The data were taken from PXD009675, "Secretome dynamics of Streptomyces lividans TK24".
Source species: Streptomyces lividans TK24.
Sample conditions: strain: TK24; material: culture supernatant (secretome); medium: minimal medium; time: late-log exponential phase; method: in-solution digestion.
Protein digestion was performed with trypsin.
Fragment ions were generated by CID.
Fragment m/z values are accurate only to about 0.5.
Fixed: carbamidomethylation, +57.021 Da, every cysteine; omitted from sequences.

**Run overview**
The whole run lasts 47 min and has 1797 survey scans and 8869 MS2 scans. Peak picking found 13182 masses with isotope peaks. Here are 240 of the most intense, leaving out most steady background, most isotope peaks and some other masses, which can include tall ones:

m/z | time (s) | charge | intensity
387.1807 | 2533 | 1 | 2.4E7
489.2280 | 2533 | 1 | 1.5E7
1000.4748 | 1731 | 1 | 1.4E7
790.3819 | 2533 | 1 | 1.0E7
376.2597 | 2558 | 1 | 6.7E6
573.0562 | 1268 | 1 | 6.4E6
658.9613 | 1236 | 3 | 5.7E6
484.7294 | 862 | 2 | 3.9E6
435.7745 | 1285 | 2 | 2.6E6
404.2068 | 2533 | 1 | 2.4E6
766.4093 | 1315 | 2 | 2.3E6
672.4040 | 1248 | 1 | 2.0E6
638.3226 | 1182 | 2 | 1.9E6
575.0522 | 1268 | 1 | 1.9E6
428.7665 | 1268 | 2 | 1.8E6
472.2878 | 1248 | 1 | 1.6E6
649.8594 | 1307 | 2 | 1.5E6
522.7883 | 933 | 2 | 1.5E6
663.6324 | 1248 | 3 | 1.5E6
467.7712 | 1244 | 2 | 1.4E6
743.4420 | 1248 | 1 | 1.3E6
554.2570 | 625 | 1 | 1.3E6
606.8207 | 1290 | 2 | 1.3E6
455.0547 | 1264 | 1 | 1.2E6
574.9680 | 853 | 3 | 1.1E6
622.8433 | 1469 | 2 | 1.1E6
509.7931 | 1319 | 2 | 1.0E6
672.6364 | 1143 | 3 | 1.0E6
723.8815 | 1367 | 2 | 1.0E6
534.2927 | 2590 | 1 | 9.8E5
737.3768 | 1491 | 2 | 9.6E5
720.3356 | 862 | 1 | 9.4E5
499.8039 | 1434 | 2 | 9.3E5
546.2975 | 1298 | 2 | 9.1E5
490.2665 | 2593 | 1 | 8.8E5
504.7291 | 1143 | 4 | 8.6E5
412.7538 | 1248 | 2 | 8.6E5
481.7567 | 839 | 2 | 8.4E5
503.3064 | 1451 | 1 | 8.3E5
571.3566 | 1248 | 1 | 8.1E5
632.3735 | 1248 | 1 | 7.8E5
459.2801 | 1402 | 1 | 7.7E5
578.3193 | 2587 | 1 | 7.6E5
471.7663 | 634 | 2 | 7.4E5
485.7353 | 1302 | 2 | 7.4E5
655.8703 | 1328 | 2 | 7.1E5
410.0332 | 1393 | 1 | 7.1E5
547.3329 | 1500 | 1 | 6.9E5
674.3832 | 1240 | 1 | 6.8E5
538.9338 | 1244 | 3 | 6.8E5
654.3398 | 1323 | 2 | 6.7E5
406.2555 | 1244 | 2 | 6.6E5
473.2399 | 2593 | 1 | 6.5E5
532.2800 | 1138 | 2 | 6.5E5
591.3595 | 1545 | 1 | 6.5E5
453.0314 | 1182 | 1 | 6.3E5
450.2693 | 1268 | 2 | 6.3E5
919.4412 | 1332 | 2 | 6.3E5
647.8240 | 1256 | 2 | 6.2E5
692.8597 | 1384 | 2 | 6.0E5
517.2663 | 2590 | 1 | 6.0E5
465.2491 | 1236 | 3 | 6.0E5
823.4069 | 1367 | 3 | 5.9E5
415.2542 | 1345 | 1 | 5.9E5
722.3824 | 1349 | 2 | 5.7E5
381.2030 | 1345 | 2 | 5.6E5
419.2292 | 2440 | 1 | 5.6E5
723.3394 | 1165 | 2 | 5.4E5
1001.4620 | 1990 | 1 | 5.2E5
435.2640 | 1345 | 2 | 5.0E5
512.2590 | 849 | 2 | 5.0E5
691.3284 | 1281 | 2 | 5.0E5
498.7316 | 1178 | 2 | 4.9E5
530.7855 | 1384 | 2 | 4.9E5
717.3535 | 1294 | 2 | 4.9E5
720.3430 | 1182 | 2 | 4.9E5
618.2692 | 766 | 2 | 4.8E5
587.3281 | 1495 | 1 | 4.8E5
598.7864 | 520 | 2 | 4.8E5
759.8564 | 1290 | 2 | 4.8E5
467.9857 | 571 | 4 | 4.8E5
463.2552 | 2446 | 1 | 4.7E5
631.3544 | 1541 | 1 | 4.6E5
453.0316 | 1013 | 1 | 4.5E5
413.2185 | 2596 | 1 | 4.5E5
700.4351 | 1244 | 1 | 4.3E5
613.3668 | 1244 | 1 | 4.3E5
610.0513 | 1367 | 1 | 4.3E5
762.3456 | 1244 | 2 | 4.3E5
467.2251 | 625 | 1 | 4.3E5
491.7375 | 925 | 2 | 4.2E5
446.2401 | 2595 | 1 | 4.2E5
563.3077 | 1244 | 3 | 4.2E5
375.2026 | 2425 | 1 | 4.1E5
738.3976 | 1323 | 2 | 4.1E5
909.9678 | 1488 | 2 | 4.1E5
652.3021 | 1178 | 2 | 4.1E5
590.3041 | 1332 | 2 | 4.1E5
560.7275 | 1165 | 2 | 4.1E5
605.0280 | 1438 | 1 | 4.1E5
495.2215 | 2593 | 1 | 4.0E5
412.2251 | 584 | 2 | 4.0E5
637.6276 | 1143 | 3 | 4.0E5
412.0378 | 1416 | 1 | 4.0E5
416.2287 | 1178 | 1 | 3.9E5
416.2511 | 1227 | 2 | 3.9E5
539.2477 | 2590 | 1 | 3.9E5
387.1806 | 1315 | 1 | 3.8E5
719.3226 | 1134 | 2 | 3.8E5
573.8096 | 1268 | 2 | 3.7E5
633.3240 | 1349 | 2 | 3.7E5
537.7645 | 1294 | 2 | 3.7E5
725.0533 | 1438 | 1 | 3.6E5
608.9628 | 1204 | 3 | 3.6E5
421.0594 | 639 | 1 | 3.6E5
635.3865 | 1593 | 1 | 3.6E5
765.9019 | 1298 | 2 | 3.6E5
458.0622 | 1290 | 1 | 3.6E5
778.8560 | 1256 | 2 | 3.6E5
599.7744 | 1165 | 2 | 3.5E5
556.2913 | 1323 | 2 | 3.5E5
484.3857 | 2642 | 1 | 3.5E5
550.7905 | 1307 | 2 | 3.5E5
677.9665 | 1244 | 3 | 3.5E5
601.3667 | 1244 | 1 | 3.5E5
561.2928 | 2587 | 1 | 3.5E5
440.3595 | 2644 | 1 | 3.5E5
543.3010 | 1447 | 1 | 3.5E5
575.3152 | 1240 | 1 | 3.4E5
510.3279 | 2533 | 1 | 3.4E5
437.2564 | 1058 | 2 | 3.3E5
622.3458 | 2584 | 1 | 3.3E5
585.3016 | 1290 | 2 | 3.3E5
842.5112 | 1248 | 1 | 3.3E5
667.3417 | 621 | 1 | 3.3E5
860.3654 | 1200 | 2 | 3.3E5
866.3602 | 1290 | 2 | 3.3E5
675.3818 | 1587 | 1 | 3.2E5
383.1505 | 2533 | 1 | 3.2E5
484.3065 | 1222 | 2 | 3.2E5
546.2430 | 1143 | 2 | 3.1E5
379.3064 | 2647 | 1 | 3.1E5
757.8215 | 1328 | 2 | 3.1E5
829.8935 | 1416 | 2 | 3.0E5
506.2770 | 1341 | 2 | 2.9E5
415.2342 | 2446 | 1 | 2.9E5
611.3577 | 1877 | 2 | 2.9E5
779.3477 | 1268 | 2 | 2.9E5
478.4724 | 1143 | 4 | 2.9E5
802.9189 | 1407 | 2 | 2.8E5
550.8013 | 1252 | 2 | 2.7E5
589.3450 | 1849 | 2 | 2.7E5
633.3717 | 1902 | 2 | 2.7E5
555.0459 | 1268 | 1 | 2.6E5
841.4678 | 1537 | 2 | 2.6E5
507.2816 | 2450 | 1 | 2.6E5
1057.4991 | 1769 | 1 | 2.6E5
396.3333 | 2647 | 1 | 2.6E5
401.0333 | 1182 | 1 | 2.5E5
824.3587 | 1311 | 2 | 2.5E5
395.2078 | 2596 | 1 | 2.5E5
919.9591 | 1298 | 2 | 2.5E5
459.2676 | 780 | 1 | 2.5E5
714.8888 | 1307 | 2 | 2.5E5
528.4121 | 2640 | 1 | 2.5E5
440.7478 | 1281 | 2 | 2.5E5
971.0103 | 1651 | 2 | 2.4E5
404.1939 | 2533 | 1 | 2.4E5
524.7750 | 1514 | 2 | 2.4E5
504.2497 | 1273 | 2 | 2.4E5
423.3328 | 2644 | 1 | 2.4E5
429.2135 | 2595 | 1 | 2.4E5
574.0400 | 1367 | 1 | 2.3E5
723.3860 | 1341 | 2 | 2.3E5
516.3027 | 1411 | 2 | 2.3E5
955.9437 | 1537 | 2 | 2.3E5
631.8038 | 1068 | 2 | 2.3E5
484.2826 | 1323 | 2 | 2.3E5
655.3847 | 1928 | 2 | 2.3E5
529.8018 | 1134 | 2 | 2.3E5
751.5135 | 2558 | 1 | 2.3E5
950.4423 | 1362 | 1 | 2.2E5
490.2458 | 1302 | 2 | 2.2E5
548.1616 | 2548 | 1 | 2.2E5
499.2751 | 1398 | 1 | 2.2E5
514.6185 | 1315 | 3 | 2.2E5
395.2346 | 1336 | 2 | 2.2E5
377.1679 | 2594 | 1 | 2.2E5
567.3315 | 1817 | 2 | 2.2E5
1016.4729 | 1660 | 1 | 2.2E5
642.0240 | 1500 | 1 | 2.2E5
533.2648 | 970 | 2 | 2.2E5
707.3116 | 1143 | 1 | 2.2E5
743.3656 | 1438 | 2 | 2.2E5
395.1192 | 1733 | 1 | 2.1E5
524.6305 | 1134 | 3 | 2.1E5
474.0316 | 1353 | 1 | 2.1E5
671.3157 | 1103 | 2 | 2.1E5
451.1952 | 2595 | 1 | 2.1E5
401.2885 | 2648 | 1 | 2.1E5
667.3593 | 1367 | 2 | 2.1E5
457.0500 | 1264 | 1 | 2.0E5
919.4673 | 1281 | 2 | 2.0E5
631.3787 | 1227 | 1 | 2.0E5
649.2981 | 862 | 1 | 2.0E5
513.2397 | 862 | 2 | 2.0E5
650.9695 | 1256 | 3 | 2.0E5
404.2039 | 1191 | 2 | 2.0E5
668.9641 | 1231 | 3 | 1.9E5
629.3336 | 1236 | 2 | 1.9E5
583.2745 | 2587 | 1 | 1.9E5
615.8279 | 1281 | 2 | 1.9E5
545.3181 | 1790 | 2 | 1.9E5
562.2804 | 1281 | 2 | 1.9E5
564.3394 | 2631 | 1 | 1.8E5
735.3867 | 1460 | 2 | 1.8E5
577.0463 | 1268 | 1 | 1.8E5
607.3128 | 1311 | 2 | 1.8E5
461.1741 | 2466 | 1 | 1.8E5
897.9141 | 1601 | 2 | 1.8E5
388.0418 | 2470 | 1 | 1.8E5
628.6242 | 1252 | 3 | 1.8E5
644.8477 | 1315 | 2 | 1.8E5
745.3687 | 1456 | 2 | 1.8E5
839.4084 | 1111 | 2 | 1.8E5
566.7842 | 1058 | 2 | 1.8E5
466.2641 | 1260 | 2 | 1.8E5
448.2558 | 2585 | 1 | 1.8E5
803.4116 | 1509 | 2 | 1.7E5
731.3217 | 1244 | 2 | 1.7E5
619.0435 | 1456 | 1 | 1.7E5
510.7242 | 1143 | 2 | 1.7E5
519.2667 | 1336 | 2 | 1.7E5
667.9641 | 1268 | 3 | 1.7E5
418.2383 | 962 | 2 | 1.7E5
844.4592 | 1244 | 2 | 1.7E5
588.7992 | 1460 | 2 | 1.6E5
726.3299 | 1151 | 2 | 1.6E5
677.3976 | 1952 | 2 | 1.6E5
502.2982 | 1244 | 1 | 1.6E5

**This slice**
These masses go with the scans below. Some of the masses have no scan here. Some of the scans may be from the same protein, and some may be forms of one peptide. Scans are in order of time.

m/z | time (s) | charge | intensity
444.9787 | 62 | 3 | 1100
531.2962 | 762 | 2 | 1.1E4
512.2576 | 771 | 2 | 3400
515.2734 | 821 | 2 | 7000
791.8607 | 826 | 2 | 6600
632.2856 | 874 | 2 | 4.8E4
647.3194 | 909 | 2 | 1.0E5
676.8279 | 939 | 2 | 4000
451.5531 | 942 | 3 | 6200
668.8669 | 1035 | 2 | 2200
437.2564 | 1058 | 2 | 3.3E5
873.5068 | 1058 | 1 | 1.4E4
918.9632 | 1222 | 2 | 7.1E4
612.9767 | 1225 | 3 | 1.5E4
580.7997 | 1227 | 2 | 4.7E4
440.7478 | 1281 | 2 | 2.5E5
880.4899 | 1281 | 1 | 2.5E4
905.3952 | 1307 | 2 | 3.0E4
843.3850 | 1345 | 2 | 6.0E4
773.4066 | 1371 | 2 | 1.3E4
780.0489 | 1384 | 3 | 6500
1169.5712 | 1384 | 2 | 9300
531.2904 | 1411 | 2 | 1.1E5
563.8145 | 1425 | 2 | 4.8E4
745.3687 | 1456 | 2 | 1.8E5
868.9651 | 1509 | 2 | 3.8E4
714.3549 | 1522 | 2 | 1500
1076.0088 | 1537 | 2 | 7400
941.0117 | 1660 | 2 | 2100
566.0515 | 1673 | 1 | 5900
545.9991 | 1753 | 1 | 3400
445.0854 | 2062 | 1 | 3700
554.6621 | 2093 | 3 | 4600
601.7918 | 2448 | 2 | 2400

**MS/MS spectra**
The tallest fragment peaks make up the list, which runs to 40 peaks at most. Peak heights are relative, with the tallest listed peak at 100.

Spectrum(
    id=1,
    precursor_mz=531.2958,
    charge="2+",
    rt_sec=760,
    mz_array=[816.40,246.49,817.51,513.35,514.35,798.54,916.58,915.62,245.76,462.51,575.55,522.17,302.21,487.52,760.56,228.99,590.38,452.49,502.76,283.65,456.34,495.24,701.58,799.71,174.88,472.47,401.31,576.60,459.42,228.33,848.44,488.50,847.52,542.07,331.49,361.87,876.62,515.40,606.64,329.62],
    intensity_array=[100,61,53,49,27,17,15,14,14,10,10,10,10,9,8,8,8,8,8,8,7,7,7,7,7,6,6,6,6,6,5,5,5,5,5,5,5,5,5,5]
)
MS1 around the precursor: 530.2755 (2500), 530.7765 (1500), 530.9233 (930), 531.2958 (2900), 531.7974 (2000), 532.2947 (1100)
Fragment assignments:
816.40: b(8)
246.49: y(2)
817.51: b(8) M+1
798.54: b(8)-18
915.62: b(9)
462.51: y(4)
575.55: y(5)
522.17: p-18(2+)
302.21: b(3)
487.52: b(5)
760.56: y(7)
701.58: b(7)
799.71: b(8)-18 M+1
459.42: a(5)
228.33: y(2)-18
Top hit: VSDGKLTDVK (0.98)

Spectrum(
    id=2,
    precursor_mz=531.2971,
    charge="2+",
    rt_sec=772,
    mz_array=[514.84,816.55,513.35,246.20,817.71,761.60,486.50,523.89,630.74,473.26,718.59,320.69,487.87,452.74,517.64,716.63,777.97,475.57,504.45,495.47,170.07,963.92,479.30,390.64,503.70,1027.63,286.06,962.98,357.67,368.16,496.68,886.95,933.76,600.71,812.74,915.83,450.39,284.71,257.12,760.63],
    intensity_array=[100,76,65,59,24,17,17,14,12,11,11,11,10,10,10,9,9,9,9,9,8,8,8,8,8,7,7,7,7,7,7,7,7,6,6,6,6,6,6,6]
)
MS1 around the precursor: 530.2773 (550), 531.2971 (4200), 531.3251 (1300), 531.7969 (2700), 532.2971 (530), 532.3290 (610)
Same precursor as scan 1 and at about the same time. Shared peaks include that scan's b(8), y(2) and y(7).
Fragment assignments:
816.55: b(8)
246.20: y(2)
817.71: b(8) M+1
170.07: b(2)-17
760.63: y(7)
Top hit: VSDGKLTDVK (0.95)

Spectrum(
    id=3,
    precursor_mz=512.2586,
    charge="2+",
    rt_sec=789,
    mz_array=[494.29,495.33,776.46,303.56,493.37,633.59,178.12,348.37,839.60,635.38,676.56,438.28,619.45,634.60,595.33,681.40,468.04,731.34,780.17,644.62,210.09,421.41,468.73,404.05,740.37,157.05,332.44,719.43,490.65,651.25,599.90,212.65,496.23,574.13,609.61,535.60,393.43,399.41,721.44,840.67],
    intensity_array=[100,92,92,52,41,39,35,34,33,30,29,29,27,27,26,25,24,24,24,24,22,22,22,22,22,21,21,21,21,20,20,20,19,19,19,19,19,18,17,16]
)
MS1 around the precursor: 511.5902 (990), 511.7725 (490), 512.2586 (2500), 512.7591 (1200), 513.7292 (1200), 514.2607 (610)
Fragment assignments:
776.46: b(8)
348.37: b(3)
839.60: y(8)
676.56: y(7)
619.45: y(6)
840.67: y(8) M+1
Top hit: AIYGGQDATK (0.45)

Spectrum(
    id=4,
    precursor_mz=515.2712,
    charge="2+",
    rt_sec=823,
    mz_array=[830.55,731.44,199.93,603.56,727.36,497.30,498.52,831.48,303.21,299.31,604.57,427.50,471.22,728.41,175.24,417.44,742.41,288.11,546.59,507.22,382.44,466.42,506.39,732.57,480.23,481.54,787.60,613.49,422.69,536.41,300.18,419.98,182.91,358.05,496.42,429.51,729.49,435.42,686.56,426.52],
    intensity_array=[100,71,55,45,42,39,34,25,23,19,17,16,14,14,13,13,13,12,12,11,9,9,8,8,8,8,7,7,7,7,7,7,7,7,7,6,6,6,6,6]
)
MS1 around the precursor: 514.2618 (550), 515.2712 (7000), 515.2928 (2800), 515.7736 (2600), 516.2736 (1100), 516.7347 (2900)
Fragment assignments:
830.55: y(7)
731.44: y(6)
199.93: b(2)
603.56: y(5)
831.48: y(7) M+1
299.31: b(3)
604.57: y(5) M+1
427.50: b(4)
175.24: y(1)
417.44: y(3)
742.41: b(7)
288.11: y(2)
546.59: y(4)
507.22: p-17(2+)
466.42: b(5)-18
506.39: p-18(2+)
732.57: y(6) M+1
613.49: b(6)
Top hit: AQVQGEELR (0.99)

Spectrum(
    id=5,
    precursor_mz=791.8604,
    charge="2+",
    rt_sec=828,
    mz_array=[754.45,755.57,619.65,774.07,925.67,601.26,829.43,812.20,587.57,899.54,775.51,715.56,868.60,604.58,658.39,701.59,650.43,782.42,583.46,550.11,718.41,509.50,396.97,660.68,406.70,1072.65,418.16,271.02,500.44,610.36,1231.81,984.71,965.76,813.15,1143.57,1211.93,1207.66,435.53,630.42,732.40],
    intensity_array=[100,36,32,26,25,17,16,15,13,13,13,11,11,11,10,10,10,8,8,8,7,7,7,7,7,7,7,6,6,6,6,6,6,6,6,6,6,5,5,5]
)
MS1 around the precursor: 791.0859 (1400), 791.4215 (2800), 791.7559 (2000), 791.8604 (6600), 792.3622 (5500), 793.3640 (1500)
Fragment assignments:
754.45: y(8)
755.57: y(8) M+1
619.65: y(14)(2+)
925.67: y(10)
829.43: b(9)
587.57: b(6)
715.56: b(8)
868.60: y(9)
658.39: b(7)
583.46: y(6)-17
500.44: b(5)
1207.66: b(14)-17
630.42: a(7)
Top hit: TDEPGSAGNPGPGSSPR (0.90)

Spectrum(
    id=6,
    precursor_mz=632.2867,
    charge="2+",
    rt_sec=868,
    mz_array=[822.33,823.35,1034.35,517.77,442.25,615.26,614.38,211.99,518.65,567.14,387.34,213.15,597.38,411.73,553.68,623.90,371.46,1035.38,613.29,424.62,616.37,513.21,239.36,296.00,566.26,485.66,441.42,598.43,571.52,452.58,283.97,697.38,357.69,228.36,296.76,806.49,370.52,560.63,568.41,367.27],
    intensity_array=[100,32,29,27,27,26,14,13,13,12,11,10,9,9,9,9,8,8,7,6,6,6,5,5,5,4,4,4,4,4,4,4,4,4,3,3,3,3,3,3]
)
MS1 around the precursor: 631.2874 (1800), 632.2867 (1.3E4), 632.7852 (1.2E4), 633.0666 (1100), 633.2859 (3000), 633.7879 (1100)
Fragment assignments:
822.33: y(7)
823.35: y(7) M+1
1034.35: y(9)
517.77: y(9)(2+)
442.25: b(5)
211.99: b(3)-18
567.14: y(4)
411.73: y(7)(2+)
553.68: y(10)(2+)
1035.38: y(9) M+1
296.00: y(2)
697.38: b(8)
Top hit: GTAPDPGTDRYN (0.99)

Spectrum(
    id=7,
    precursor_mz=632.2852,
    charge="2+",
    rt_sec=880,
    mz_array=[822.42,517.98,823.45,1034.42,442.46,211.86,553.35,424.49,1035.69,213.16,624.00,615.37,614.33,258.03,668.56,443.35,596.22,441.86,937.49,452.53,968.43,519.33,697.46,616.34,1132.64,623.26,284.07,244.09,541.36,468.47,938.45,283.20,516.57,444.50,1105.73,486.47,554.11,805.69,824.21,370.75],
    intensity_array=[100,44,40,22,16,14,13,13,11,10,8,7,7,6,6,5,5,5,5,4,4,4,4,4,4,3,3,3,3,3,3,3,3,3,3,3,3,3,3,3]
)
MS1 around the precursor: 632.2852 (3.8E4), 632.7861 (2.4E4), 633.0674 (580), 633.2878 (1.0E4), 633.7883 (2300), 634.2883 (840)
Same precursor as scan 6 and at about the same time. Shared peaks include scan 6's b(5), b(8), y(7), y(9), y(9)(2+) and y(10)(2+).
Fragment assignments:
822.42: y(7)
517.98: y(9)(2+)
823.45: y(7) M+1
1034.42: y(9)
442.46: b(5)
553.35: y(10)(2+)
424.49: b(5)-18
213.16: b(3)-17
668.56: y(5)
443.35: b(5) M+1
596.22: b(7)
937.49: y(8)
452.53: y(3)
968.43: b(10)
697.46: b(8)
938.45: y(8) M+1
1105.73: y(10)
Top hit: GTAPDPGTDRYN (0.99)

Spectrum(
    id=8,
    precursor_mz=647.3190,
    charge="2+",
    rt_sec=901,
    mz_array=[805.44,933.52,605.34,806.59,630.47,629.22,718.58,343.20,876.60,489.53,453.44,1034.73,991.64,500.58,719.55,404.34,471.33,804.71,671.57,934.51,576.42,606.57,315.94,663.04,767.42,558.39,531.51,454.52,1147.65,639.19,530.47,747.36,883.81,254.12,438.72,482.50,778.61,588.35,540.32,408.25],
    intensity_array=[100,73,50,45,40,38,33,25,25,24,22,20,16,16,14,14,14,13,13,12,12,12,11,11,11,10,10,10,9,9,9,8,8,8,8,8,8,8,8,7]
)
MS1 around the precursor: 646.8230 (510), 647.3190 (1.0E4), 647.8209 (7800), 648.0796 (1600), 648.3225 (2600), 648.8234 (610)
Fragment assignments:
805.44: y(8)
933.52: y(10)
605.34: y(6)
806.59: y(8) M+1
718.58: y(7)
343.20: b(4)-18
876.60: y(9)
489.53: b(6)
1034.73: y(11)
991.64: b(11)
719.55: y(7) M+1
404.34: y(4)
471.33: b(6)-18
671.57: b(8)-18
934.51: y(10) M+1
576.42: b(7)
558.39: b(7)-18
1147.65: b(13)
438.72: y(9)(2+)
588.35: y(6)-17
Top hit: DGSTGASINSTGVK (0.99)

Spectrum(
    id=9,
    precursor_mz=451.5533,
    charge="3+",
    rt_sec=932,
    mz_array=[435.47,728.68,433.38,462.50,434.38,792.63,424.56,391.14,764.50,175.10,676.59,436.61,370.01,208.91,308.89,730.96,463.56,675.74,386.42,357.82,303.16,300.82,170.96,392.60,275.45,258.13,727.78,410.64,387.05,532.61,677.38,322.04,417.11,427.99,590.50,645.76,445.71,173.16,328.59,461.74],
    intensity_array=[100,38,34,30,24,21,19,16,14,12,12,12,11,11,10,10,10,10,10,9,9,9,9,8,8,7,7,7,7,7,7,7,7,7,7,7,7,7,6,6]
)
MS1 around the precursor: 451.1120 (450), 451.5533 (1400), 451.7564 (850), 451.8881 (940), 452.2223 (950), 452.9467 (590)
Fragment assignments:
462.50: y(4)
792.63: b(8)
175.10: y(1)
676.59: y(6)
463.56: y(4) M+1
275.45: b(6)(2+)
Top hit: GAAGYEKDVAESR (0.45)

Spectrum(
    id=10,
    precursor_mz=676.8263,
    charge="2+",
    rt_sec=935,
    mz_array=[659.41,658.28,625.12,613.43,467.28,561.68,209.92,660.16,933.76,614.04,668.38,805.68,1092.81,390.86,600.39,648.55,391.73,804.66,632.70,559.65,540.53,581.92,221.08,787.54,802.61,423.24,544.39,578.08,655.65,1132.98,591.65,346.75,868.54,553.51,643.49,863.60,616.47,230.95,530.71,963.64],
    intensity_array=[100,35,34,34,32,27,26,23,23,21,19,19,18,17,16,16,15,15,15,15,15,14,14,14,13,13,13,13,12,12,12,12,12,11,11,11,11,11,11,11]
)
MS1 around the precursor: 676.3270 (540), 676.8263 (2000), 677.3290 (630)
Fragment assignments:
659.41: b(7)-18 or y(6)-17
467.28: y(8)(2+)
561.68: y(5)
933.76: y(8)
648.55: y(12)(2+)
804.66: y(7)
787.54: y(7)-17
544.39: y(5)-17
Top hit: GAAGYEKDVAESR (0.40)

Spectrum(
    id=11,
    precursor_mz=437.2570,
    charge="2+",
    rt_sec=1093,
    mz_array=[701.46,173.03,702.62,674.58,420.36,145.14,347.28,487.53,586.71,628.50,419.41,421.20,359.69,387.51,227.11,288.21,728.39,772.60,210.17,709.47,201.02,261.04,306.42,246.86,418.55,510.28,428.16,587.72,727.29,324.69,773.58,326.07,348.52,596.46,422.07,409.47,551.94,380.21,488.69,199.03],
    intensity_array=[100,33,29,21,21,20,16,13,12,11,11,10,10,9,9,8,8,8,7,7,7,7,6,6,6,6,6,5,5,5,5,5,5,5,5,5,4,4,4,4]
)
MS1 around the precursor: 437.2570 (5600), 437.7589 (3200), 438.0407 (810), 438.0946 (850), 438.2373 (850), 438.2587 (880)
Fragment assignments:
701.46: y(6)
173.03: b(2)
702.62: y(6) M+1
145.14: a(2)
487.53: y(4)
586.71: y(5)
628.50: b(6)
359.69: y(3)
288.21: b(3)
772.60: y(7)
709.47: b(7)-18
587.72: y(5) M+1
488.69: y(4) M+1
Top hit: TADVQLVK (0.98)

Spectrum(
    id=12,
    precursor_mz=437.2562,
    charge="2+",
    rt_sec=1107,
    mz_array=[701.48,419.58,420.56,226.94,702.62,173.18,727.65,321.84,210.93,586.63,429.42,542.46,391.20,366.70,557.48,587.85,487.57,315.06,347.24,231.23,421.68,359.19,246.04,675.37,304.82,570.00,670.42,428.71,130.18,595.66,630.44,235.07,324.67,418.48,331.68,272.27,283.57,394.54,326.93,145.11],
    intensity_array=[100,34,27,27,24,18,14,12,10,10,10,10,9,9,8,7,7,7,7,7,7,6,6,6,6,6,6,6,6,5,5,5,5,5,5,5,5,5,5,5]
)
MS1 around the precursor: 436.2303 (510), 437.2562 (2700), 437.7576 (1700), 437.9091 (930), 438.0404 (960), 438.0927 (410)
The same precursor as scan 11 and at about the same time. Recurring here: scan 11's b(2), y(5) and y(6).
Fragment assignments:
701.48: y(6)
702.62: y(6) M+1
173.18: b(2)
727.65: b(7)
586.63: y(5)
130.18: y(1)-17
145.11: a(2)
Top hit: TADVQLVK (0.99)

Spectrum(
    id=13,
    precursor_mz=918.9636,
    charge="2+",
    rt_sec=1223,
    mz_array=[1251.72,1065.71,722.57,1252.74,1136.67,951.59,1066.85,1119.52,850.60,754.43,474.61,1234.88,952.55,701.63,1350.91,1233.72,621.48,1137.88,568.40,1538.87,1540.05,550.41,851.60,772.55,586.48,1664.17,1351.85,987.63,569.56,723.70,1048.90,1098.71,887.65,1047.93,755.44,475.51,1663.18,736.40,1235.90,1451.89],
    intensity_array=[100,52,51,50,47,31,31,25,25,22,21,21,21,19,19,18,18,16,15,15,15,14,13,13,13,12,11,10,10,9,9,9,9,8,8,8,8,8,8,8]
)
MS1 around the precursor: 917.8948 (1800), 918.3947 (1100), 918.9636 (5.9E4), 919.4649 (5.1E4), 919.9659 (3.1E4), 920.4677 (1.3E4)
Fragment assignments:
1251.72: y(11)
1065.71: y(9)
722.57: y(6)
1252.74: y(11) M+1
1136.67: y(10)
951.59: y(8)
1066.85: y(9) M+1
850.60: y(7)
754.43: b(8)-18
474.61: y(4)
952.55: y(8) M+1
701.63: b(7)
1350.91: y(12)
1233.72: y(11)-18
621.48: y(5)
568.40: b(6)-18
1538.87: y(14)
1540.05: y(14) M+1
851.60: y(7) M+1
772.55: b(8)
586.48: b(6)
1351.85: y(12) M+1
987.63: b(10)
723.70: y(6) M+1
1098.71: b(11)-17
755.44: b(8)-18 M+1
475.51: y(4) M+1
1663.18: b(16)
1451.89: y(13)
Top hit: AQVSTVDANTQTM(ox)TVVR (0.99)

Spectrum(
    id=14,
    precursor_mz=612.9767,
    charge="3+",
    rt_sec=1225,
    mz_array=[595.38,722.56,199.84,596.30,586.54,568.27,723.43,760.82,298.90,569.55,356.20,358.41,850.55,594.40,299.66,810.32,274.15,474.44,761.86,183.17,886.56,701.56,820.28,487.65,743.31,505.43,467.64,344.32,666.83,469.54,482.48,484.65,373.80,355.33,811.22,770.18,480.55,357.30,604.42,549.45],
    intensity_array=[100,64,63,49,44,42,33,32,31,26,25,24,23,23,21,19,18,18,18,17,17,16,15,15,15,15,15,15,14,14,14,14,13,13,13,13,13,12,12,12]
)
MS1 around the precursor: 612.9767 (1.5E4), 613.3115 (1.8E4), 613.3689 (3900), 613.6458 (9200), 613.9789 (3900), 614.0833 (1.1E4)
Same neutral mass as scan 13, in a different charge state and at about the same time. The peaks in common include that scan's b(6), b(7), y(4), y(6) and y(7).
Fragment assignments:
722.56: y(6)
586.54: b(6)
723.43: y(6) M+1
850.55: y(7)
274.15: y(2)
474.44: y(4)
183.17: b(2)-17
886.56: b(9)
701.56: b(7)
355.33: y(3)-18
770.18: y(14)(2+)
604.42: y(5)-17
549.45: b(11)-18(2+)
Top hit: AQVSTVDANTQTM(ox)TVVR (0.99)

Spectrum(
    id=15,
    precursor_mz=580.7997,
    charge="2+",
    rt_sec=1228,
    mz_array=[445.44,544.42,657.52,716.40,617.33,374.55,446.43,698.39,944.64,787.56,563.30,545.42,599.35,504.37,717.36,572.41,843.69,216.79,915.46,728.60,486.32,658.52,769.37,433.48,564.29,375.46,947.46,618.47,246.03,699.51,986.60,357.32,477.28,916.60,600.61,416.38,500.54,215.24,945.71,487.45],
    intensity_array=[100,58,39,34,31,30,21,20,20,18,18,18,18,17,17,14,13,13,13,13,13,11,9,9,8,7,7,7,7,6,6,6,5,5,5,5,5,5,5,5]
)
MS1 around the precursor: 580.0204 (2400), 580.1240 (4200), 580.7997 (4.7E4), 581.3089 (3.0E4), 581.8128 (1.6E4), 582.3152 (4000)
Fragment assignments:
445.44: y(4)
544.42: y(5)
657.52: y(6)
716.40: b(7)
617.33: b(6)
374.55: y(3)
446.43: y(4) M+1
698.39: b(7)-18
944.64: y(9)
787.56: b(8)
545.42: y(5) M+1
599.35: b(6)-18
504.37: b(5)
717.36: b(7) M+1
843.69: y(8)
915.46: b(9)
728.60: y(7)
486.32: b(5)-18
658.52: y(6) M+1
769.37: b(8)-18
433.48: b(4)
375.46: y(3) M+1
618.47: b(6) M+1
699.51: b(7)-18 M+1
986.60: b(10)
357.32: y(3)-17
916.60: b(9) M+1
945.71: y(9) M+1
487.45: b(5)-18 M+1
Top hit: SETDALVAQAR (0.99)

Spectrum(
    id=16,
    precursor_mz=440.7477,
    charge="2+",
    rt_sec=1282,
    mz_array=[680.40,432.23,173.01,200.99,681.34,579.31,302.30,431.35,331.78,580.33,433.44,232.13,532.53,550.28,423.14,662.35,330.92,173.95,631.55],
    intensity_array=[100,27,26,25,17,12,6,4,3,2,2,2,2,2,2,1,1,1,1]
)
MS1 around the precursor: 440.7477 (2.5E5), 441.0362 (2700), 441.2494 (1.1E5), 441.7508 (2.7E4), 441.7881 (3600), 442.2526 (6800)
Fragment assignments:
680.40: y(6)
432.23: y(4)
173.01: a(2)
200.99: b(2)
681.34: y(6) M+1
579.31: y(5)
302.30: b(3)
431.35: b(4)-18
331.78: y(6)-18(2+)
580.33: y(5) M+1
232.13: y(2)
550.28: b(5)
662.35: y(6)-18
Top hit: TVTFTVGR (0.99)

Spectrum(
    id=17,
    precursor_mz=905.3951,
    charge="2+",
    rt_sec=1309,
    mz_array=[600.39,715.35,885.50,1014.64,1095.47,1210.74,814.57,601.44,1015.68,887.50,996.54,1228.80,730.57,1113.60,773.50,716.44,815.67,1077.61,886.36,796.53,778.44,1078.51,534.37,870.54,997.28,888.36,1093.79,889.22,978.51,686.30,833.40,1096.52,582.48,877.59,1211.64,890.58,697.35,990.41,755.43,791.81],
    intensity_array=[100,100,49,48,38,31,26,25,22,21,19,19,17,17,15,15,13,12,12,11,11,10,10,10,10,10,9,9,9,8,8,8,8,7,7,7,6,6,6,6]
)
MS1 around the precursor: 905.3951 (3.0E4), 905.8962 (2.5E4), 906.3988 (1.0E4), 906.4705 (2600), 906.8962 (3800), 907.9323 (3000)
Fragment assignments:
600.39: y(5)
715.35: y(6)
885.50: y(8)
1014.64: y(9)
1095.47: b(10)
1210.74: b(11)
814.57: y(7)
601.44: y(5) M+1
1015.68: y(9) M+1
996.54: b(9)
1228.80: y(11)
1113.60: y(10)
716.44: y(6) M+1
815.67: y(7) M+1
1077.61: b(10)-18
886.36: y(8) M+1
796.53: b(7)
778.44: b(7)-18
1078.51: b(10)-18 M+1
978.51: b(9)-18
1096.52: b(10) M+1
697.35: b(6)
Top hit: YSDDTDVEAVDPQAER (0.90)

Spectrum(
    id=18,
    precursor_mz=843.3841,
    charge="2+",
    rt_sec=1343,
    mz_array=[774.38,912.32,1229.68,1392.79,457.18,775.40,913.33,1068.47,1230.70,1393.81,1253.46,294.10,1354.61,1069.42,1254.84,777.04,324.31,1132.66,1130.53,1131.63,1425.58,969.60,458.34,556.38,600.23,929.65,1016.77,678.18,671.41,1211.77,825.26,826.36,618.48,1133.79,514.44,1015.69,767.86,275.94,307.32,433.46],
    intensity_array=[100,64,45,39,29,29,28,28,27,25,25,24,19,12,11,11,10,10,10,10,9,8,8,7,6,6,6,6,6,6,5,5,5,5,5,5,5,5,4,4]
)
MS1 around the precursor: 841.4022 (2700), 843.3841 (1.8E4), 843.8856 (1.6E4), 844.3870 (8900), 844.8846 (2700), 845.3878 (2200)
Fragment assignments:
774.38: b(7)
912.32: y(8)
1229.68: b(12)
1392.79: b(13)
457.18: y(3)
775.40: b(7) M+1
913.33: y(8) M+1
1068.47: y(9)
1230.70: b(12) M+1
1393.81: b(13) M+1
1253.46: y(11)
294.10: y(2)
1354.61: y(12)
1069.42: y(9) M+1
777.04: b(14)(2+)
1130.53: b(11)
1425.58: y(13)
458.34: y(3) M+1
556.38: y(4)
600.23: b(6)-18
671.41: y(5)
1211.77: b(12)-18
1015.69: b(10)
433.46: b(4)
Top hit: FLATGQRPGSDVYCD (0.99)

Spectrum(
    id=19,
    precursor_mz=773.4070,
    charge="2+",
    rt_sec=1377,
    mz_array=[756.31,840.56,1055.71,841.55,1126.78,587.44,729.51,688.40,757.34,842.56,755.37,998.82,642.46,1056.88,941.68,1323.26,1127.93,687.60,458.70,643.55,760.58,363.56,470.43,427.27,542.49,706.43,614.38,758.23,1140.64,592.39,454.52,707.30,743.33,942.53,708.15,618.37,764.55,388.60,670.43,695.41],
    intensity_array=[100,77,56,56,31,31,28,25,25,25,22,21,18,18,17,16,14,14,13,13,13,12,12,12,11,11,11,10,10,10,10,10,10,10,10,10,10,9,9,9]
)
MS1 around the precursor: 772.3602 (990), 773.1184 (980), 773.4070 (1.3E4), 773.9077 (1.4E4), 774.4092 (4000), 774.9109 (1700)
Fragment assignments:
840.56: y(8)
1055.71: y(11)
1126.78: y(12)
587.44: y(5)
688.40: b(8)-18
998.82: y(10)
1056.88: y(11) M+1
941.68: y(9)
1127.93: y(12) M+1
706.43: b(8)
764.55: p-18(2+)
Top hit: YGAQAGGTPGVELAVR (0.99)

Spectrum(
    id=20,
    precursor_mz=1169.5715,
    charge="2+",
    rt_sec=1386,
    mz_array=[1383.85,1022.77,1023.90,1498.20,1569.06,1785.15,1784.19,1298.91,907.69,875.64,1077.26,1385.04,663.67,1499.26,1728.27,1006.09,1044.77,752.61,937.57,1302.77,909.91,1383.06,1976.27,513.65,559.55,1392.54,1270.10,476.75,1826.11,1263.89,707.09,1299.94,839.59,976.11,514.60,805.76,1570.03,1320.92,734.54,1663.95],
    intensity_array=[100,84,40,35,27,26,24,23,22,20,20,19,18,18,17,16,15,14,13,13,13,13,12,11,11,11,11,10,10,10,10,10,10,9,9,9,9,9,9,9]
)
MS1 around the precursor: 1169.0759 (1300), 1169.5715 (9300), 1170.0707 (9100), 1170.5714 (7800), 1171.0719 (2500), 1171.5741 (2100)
Fragment assignments:
1383.85: y(12)
1022.77: y(9)
1023.90: y(9) M+1
1569.06: y(14)
1785.15: y(17) M+1
1784.19: y(17)
1298.91: b(14)-18
907.69: y(8)
1385.04: y(12) M+1
752.61: b(9)-18
1976.27: b(20)
476.75: y(4)
1570.03: y(14) M+1
Top hit: SVPISAGSAANPTYN(deam)GQM(ox)VISEK (0.85)

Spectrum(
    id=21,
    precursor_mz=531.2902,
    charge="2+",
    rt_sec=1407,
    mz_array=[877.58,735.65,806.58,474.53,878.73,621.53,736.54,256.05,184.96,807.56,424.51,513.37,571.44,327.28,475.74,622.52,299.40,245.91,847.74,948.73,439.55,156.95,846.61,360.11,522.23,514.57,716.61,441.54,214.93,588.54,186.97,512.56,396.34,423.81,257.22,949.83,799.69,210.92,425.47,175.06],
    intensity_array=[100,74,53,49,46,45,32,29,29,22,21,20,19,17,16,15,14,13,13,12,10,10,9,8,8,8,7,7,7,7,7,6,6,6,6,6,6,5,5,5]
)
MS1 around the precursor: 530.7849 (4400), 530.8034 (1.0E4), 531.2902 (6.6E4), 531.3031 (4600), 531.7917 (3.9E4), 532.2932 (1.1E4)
Fragment assignments:
877.58: y(8)
735.65: y(6)
806.58: y(7)
474.53: y(4)
878.73: y(8) M+1
621.53: y(5)
736.54: y(6) M+1
256.05: b(3)
807.56: y(7) M+1
571.44: b(6)-17
327.28: b(4)
622.52: y(5) M+1
299.40: a(4)
948.73: y(9)
439.55: y(8)(2+)
522.23: p-18(2+)
441.54: b(5)
588.54: b(6)
949.83: y(9) M+1
799.69: b(8)-17
175.06: y(1)
Top hit: LAAANFDLAR (0.99)

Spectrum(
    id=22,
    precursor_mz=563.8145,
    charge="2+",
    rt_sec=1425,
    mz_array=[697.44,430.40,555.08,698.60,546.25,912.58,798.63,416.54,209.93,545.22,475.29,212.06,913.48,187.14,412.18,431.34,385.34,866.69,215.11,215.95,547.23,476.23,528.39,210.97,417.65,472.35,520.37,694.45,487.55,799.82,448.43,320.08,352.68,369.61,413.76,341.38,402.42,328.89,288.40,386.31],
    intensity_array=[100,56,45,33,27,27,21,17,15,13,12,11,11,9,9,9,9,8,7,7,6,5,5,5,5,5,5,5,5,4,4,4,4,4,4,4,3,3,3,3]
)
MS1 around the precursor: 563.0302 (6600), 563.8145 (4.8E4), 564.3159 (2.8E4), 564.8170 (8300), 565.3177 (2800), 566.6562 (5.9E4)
Fragment assignments:
697.44: y(7)
430.40: b(4)
555.08: p-18(2+)
698.60: y(7) M+1
912.58: y(9)
798.63: y(8)
416.54: y(4)
913.48: y(9) M+1
187.14: a(2)
412.18: b(4)-18
431.34: b(4) M+1
215.11: b(2)
417.65: y(4) M+1
694.45: b(7)-17
487.55: y(5)
799.82: y(8) M+1
341.38: y(3)-18
402.42: a(4)
288.40: y(2)
Top hit: DVNTPLAGALR (0.99)

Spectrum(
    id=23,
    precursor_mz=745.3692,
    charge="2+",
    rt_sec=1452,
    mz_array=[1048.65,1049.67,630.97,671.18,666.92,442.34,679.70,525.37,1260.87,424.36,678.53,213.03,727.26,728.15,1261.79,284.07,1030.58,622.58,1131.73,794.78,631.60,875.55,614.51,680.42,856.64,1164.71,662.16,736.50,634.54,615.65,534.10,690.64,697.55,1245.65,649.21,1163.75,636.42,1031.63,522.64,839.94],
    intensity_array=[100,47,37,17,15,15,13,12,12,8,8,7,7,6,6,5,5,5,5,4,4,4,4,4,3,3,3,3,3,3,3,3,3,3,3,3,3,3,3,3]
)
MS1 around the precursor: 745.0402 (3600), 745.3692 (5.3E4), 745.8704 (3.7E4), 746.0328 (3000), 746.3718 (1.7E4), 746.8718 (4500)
Against scan 6, this peptide measures about 226.16 Da heavier. Shared peaks include scan 6's b(5) and b(8). Shifted by that mass, divided by the ion's charge: that scan's y(7) to 1048.65 (y(9) here), y(9) to 1260.87 (y(11) here), y(9)(2+) to 630.97 (y(11)(2+) here).
Fragment assignments:
1048.65: y(9)
1049.67: y(9) M+1
630.97: y(11)(2+)
671.18: b(13)-18(2+)
442.34: b(5)
1260.87: y(11)
424.36: b(5)-18
678.53: y(5)
1261.79: y(11) M+1
1030.58: y(9)-18
1131.73: b(11)
736.50: p-18(2+)
697.55: b(8)
1245.65: b(12)
1163.75: y(10)
Top hit: GTAPDPGTDRYNLL (0.99)

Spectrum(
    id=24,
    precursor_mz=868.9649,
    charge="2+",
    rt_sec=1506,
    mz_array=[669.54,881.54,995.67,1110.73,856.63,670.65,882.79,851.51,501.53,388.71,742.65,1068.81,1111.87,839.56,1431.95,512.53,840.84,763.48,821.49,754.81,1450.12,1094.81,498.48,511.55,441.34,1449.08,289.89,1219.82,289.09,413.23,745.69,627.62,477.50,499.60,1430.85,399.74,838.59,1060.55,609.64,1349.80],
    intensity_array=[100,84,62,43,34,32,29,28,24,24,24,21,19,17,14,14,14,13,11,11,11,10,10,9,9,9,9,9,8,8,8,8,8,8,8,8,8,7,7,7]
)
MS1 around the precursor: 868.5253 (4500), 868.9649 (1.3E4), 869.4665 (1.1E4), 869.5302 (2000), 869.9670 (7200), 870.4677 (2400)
Fragment assignments:
669.54: y(6)
881.54: y(8)
995.67: y(9)
1110.73: y(10)
856.63: b(8)
670.65: y(6) M+1
501.53: y(4)
742.65: b(7)
1068.81: b(10)
1111.87: y(10) M+1
839.56: b(8)-17
1431.95: b(14)-17
498.48: y(9)(2+)
441.34: b(4)
1449.08: b(14)
1219.82: b(12)-17
289.09: y(2)
627.62: b(6)
1430.85: b(14)-18
838.59: b(8)-18
609.64: b(6)-18
1349.80: b(13)
Top hit: IVLDSVDNPDPALVNR (0.99)

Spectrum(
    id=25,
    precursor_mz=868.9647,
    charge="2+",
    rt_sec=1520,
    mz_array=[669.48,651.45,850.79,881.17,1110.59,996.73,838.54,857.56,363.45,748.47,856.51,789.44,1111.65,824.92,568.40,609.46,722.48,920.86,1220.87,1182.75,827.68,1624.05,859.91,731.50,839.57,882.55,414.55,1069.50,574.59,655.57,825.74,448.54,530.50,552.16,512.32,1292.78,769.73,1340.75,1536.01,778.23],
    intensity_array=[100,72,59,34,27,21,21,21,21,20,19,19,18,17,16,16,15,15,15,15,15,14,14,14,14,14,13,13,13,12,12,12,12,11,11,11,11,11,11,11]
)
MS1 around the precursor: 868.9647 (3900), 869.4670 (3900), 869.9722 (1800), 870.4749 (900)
Same precursor as scan 24 and at about the same time. Recurring here: that scan's b(8), y(6) and y(10).
Fragment assignments:
669.48: y(6)
651.45: y(6)-18
1110.59: y(10)
838.54: b(8)-18
856.51: b(8)
1111.65: y(10) M+1
609.46: b(6)-18
859.91: p-18(2+)
839.57: b(8)-18 M+1
Top hit: IVLDSVDNPDPALVNR (0.90)

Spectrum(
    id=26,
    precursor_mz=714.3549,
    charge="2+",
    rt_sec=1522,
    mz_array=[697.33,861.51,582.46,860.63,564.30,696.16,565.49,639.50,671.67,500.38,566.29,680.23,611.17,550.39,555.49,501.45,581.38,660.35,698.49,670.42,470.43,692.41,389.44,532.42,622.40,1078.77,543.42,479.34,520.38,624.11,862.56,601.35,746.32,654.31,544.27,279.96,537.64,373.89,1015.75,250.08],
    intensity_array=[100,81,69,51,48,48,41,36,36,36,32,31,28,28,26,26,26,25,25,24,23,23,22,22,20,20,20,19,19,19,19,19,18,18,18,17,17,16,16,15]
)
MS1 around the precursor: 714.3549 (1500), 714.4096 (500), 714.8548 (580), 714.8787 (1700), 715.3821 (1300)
Fragment assignments:
860.63: y(8)
550.39: b(5)-18
692.41: y(6)
1078.77: y(10)
479.34: b(4)-18
746.32: y(7)-17
Top hit: M(ox)TTFAPAFAVEAR (0.40)

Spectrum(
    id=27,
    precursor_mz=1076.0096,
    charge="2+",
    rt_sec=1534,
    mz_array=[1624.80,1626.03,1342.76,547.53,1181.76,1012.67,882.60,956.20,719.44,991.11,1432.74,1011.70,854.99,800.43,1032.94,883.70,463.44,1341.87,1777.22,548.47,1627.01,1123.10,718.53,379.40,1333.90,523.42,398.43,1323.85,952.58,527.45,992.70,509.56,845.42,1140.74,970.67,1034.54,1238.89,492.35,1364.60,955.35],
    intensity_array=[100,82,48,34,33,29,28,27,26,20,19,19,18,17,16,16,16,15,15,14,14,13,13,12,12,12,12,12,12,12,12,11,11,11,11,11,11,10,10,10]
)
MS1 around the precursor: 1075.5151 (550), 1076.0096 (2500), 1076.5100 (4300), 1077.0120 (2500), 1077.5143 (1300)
Fragment assignments:
1624.80: y(15)
547.53: y(5)
1181.76: y(11)
882.60: y(8)
719.44: y(7)
991.11: y(19)(2+)
1432.74: b(14)
1011.70: y(9)
883.70: y(8) M+1
1341.87: y(12)
548.47: y(5) M+1
398.43: a(5)
1323.85: y(12)-18
952.58: b(10)-18
527.45: b(6)
509.56: b(6)-18
1140.74: b(12)
970.67: b(10)
Top hit: GLAPSTPADCGLEYGDLATSR (0.90)

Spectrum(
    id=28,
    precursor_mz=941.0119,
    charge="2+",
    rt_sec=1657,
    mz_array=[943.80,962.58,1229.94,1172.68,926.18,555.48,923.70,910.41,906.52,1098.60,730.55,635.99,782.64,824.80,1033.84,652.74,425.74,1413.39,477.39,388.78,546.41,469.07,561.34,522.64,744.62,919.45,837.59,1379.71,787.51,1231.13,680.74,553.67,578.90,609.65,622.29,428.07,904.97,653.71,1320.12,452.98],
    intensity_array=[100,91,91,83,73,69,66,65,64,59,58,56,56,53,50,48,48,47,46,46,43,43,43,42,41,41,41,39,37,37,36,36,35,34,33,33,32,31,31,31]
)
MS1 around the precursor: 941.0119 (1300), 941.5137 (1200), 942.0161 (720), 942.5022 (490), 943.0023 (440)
Fragment assignments:
1229.94: y(14)
1172.68: y(13)
730.55: y(7)
652.74: b(7)
1231.13: y(14) M+1
Top hit: GALLLIAGGPGGSSLNDPSGK (0.35)

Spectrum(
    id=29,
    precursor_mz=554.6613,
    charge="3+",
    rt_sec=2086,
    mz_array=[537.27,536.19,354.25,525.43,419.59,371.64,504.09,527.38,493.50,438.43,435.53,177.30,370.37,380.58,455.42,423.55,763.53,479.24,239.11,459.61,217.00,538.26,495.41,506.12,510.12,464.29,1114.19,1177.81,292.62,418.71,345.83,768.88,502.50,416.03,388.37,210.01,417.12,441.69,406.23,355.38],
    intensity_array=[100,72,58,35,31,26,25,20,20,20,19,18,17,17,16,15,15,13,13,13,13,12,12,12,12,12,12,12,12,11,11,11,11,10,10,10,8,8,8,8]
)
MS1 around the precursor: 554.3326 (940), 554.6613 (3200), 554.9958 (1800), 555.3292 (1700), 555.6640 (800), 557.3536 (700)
Fragment assignments: no assignments
Top hit: unidentified

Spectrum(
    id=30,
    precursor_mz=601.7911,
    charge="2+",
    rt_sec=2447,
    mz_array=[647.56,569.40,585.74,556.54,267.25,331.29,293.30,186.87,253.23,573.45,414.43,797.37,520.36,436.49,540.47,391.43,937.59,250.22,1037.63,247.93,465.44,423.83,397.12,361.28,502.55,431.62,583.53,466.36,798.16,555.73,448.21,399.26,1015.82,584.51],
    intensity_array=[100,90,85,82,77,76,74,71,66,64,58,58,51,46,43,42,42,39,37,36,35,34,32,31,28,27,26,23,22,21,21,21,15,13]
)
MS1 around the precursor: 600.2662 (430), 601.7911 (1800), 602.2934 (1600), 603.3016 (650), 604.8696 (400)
Fragment assignments: no assignments
Top hit: unidentified

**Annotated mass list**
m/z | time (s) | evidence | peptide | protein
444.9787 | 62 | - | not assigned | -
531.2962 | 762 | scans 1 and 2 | VSDGKLTDVK | Lipoprotein (A0ABN4DVC3)
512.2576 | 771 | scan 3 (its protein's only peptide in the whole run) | AIYGGQDATK (only a guess) | Penicillin-binding protein (A0ABM5R359), if the peptide is right (rests on one peptide)
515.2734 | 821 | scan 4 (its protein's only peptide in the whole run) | AQVQGEELR | Nucleotide-binding protein SLIV_15200 (A0ABM5R1M9) (rests on one peptide)
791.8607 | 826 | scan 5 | TDEPGSAGNPGPGSSPR | Solute-binding protein (A0ABN4DJS6)
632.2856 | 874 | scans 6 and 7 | GTAPDPGTDRYN | N-acetylmuramoyl-L-alanine amidase (A0ABM5R7J6)
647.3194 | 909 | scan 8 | DGSTGASINSTGVK | Lipoprotein (A0ABN4DVC3)
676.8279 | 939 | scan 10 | GAAGYEKDVAESR (only a guess) | Secreted protein (A0ABM5R6L3), if the peptide is right
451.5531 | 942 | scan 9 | GAAGYEKDVAESR (only a guess) | Secreted protein (A0ABM5R6L3), if the peptide is right
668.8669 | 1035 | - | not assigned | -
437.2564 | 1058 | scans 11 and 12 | TADVQLVK | N-acetylmuramoyl-L-alanine amidase (A0ABM5R7J6)
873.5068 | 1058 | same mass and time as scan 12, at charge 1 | TADVQLVK | N-acetylmuramoyl-L-alanine amidase (A0ABM5R7J6)
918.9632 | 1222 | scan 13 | AQVSTVDANTQTM(ox)TVVR | Lipoprotein (A0ABN4DVC3)
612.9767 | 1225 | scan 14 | AQVSTVDANTQTM(ox)TVVR | Lipoprotein (A0ABN4DVC3)
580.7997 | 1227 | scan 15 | SETDALVAQAR | Solute-binding protein (A0ABN4DJS6)
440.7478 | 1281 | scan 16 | TVTFTVGR | Lipoprotein (A0ABN4DVC3)
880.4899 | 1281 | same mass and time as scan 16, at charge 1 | TVTFTVGR | Lipoprotein (A0ABN4DVC3)
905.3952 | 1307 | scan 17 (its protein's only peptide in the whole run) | YSDDTDVEAVDPQAER | Gram-positive cocci surface proteins LPxTG domain-containing protein (A0ABN4DX43) (rests on one peptide)
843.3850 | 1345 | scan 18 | FLATGQRPGSDVYCD | Secreted protein (A0ABM5R6L3)
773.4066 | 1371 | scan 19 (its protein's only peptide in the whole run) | YGAQAGGTPGVELAVR | Penicillin-binding protein (A0ABN4DX92) (rests on one peptide)
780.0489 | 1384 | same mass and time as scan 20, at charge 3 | SVPISAGSAANPTYN(deam)GQM(ox)VISEK | Lipoprotein (A0ABN4DVC3)
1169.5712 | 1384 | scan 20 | SVPISAGSAANPTYN(deam)GQM(ox)VISEK | Lipoprotein (A0ABN4DVC3)
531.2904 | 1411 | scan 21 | LAAANFDLAR | Solute-binding protein (A0ABN4DJS6)
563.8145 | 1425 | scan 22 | DVNTPLAGALR | Secreted protein (A0ABM5R6L3)
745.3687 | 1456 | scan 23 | GTAPDPGTDRYNLL | N-acetylmuramoyl-L-alanine amidase (A0ABM5R7J6)
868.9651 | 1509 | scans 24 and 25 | IVLDSVDNPDPALVNR | Secreted protein (A0ABM5R6L3)
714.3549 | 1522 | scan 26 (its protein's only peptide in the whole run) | M(ox)TTFAPAFAVEAR (only a guess) | Aspartate aminotransferase family protein (A0ABM5R432), if the peptide is right (rests on one peptide)
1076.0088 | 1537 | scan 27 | GLAPSTPADCGLEYGDLATSR | Secreted protein (A0ABM5R6L3)
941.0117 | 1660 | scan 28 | GALLLIAGGPGGSSLNDPSGK (only a guess) | Secreted protein (A0ABM5R6L3), if the peptide is right
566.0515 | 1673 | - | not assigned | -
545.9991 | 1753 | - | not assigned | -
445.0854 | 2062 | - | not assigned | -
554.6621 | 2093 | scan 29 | not assigned | -
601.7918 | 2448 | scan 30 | not assigned | -

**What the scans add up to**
- Scans 1, 2, 8, 13, 14, 16 and 20: 5 peptides of Lipoprotein (SLIV_21720, A0ABN4DVC3). These scans cover residues 60-83, 237-261 and 268-290 of its 407 residues.
- Scans 5, 15 and 21: 3 peptides of Solute-binding protein (SLIV_00915, A0ABN4DJS6). These scans cover residues 33-49, 155-164 and 457-467 of its 528 residues.
- Scans 6, 7, 11, 12 and 23: 3 peptides of N-acetylmuramoyl-L-alanine amidase (SLIV_27125, A0ABM5R7J6). These scans cover residues 676-697 of its 943 residues.
- Scans 18, 22, 24, 25 and 27: 4 peptides of Secreted protein (SLIV_25105, A0ABM5R6L3). These scans cover residues 133-153, 236-251, 438-448 and 485-499 of its 499 residues. Scans 9, 10 and 28 may belong here too.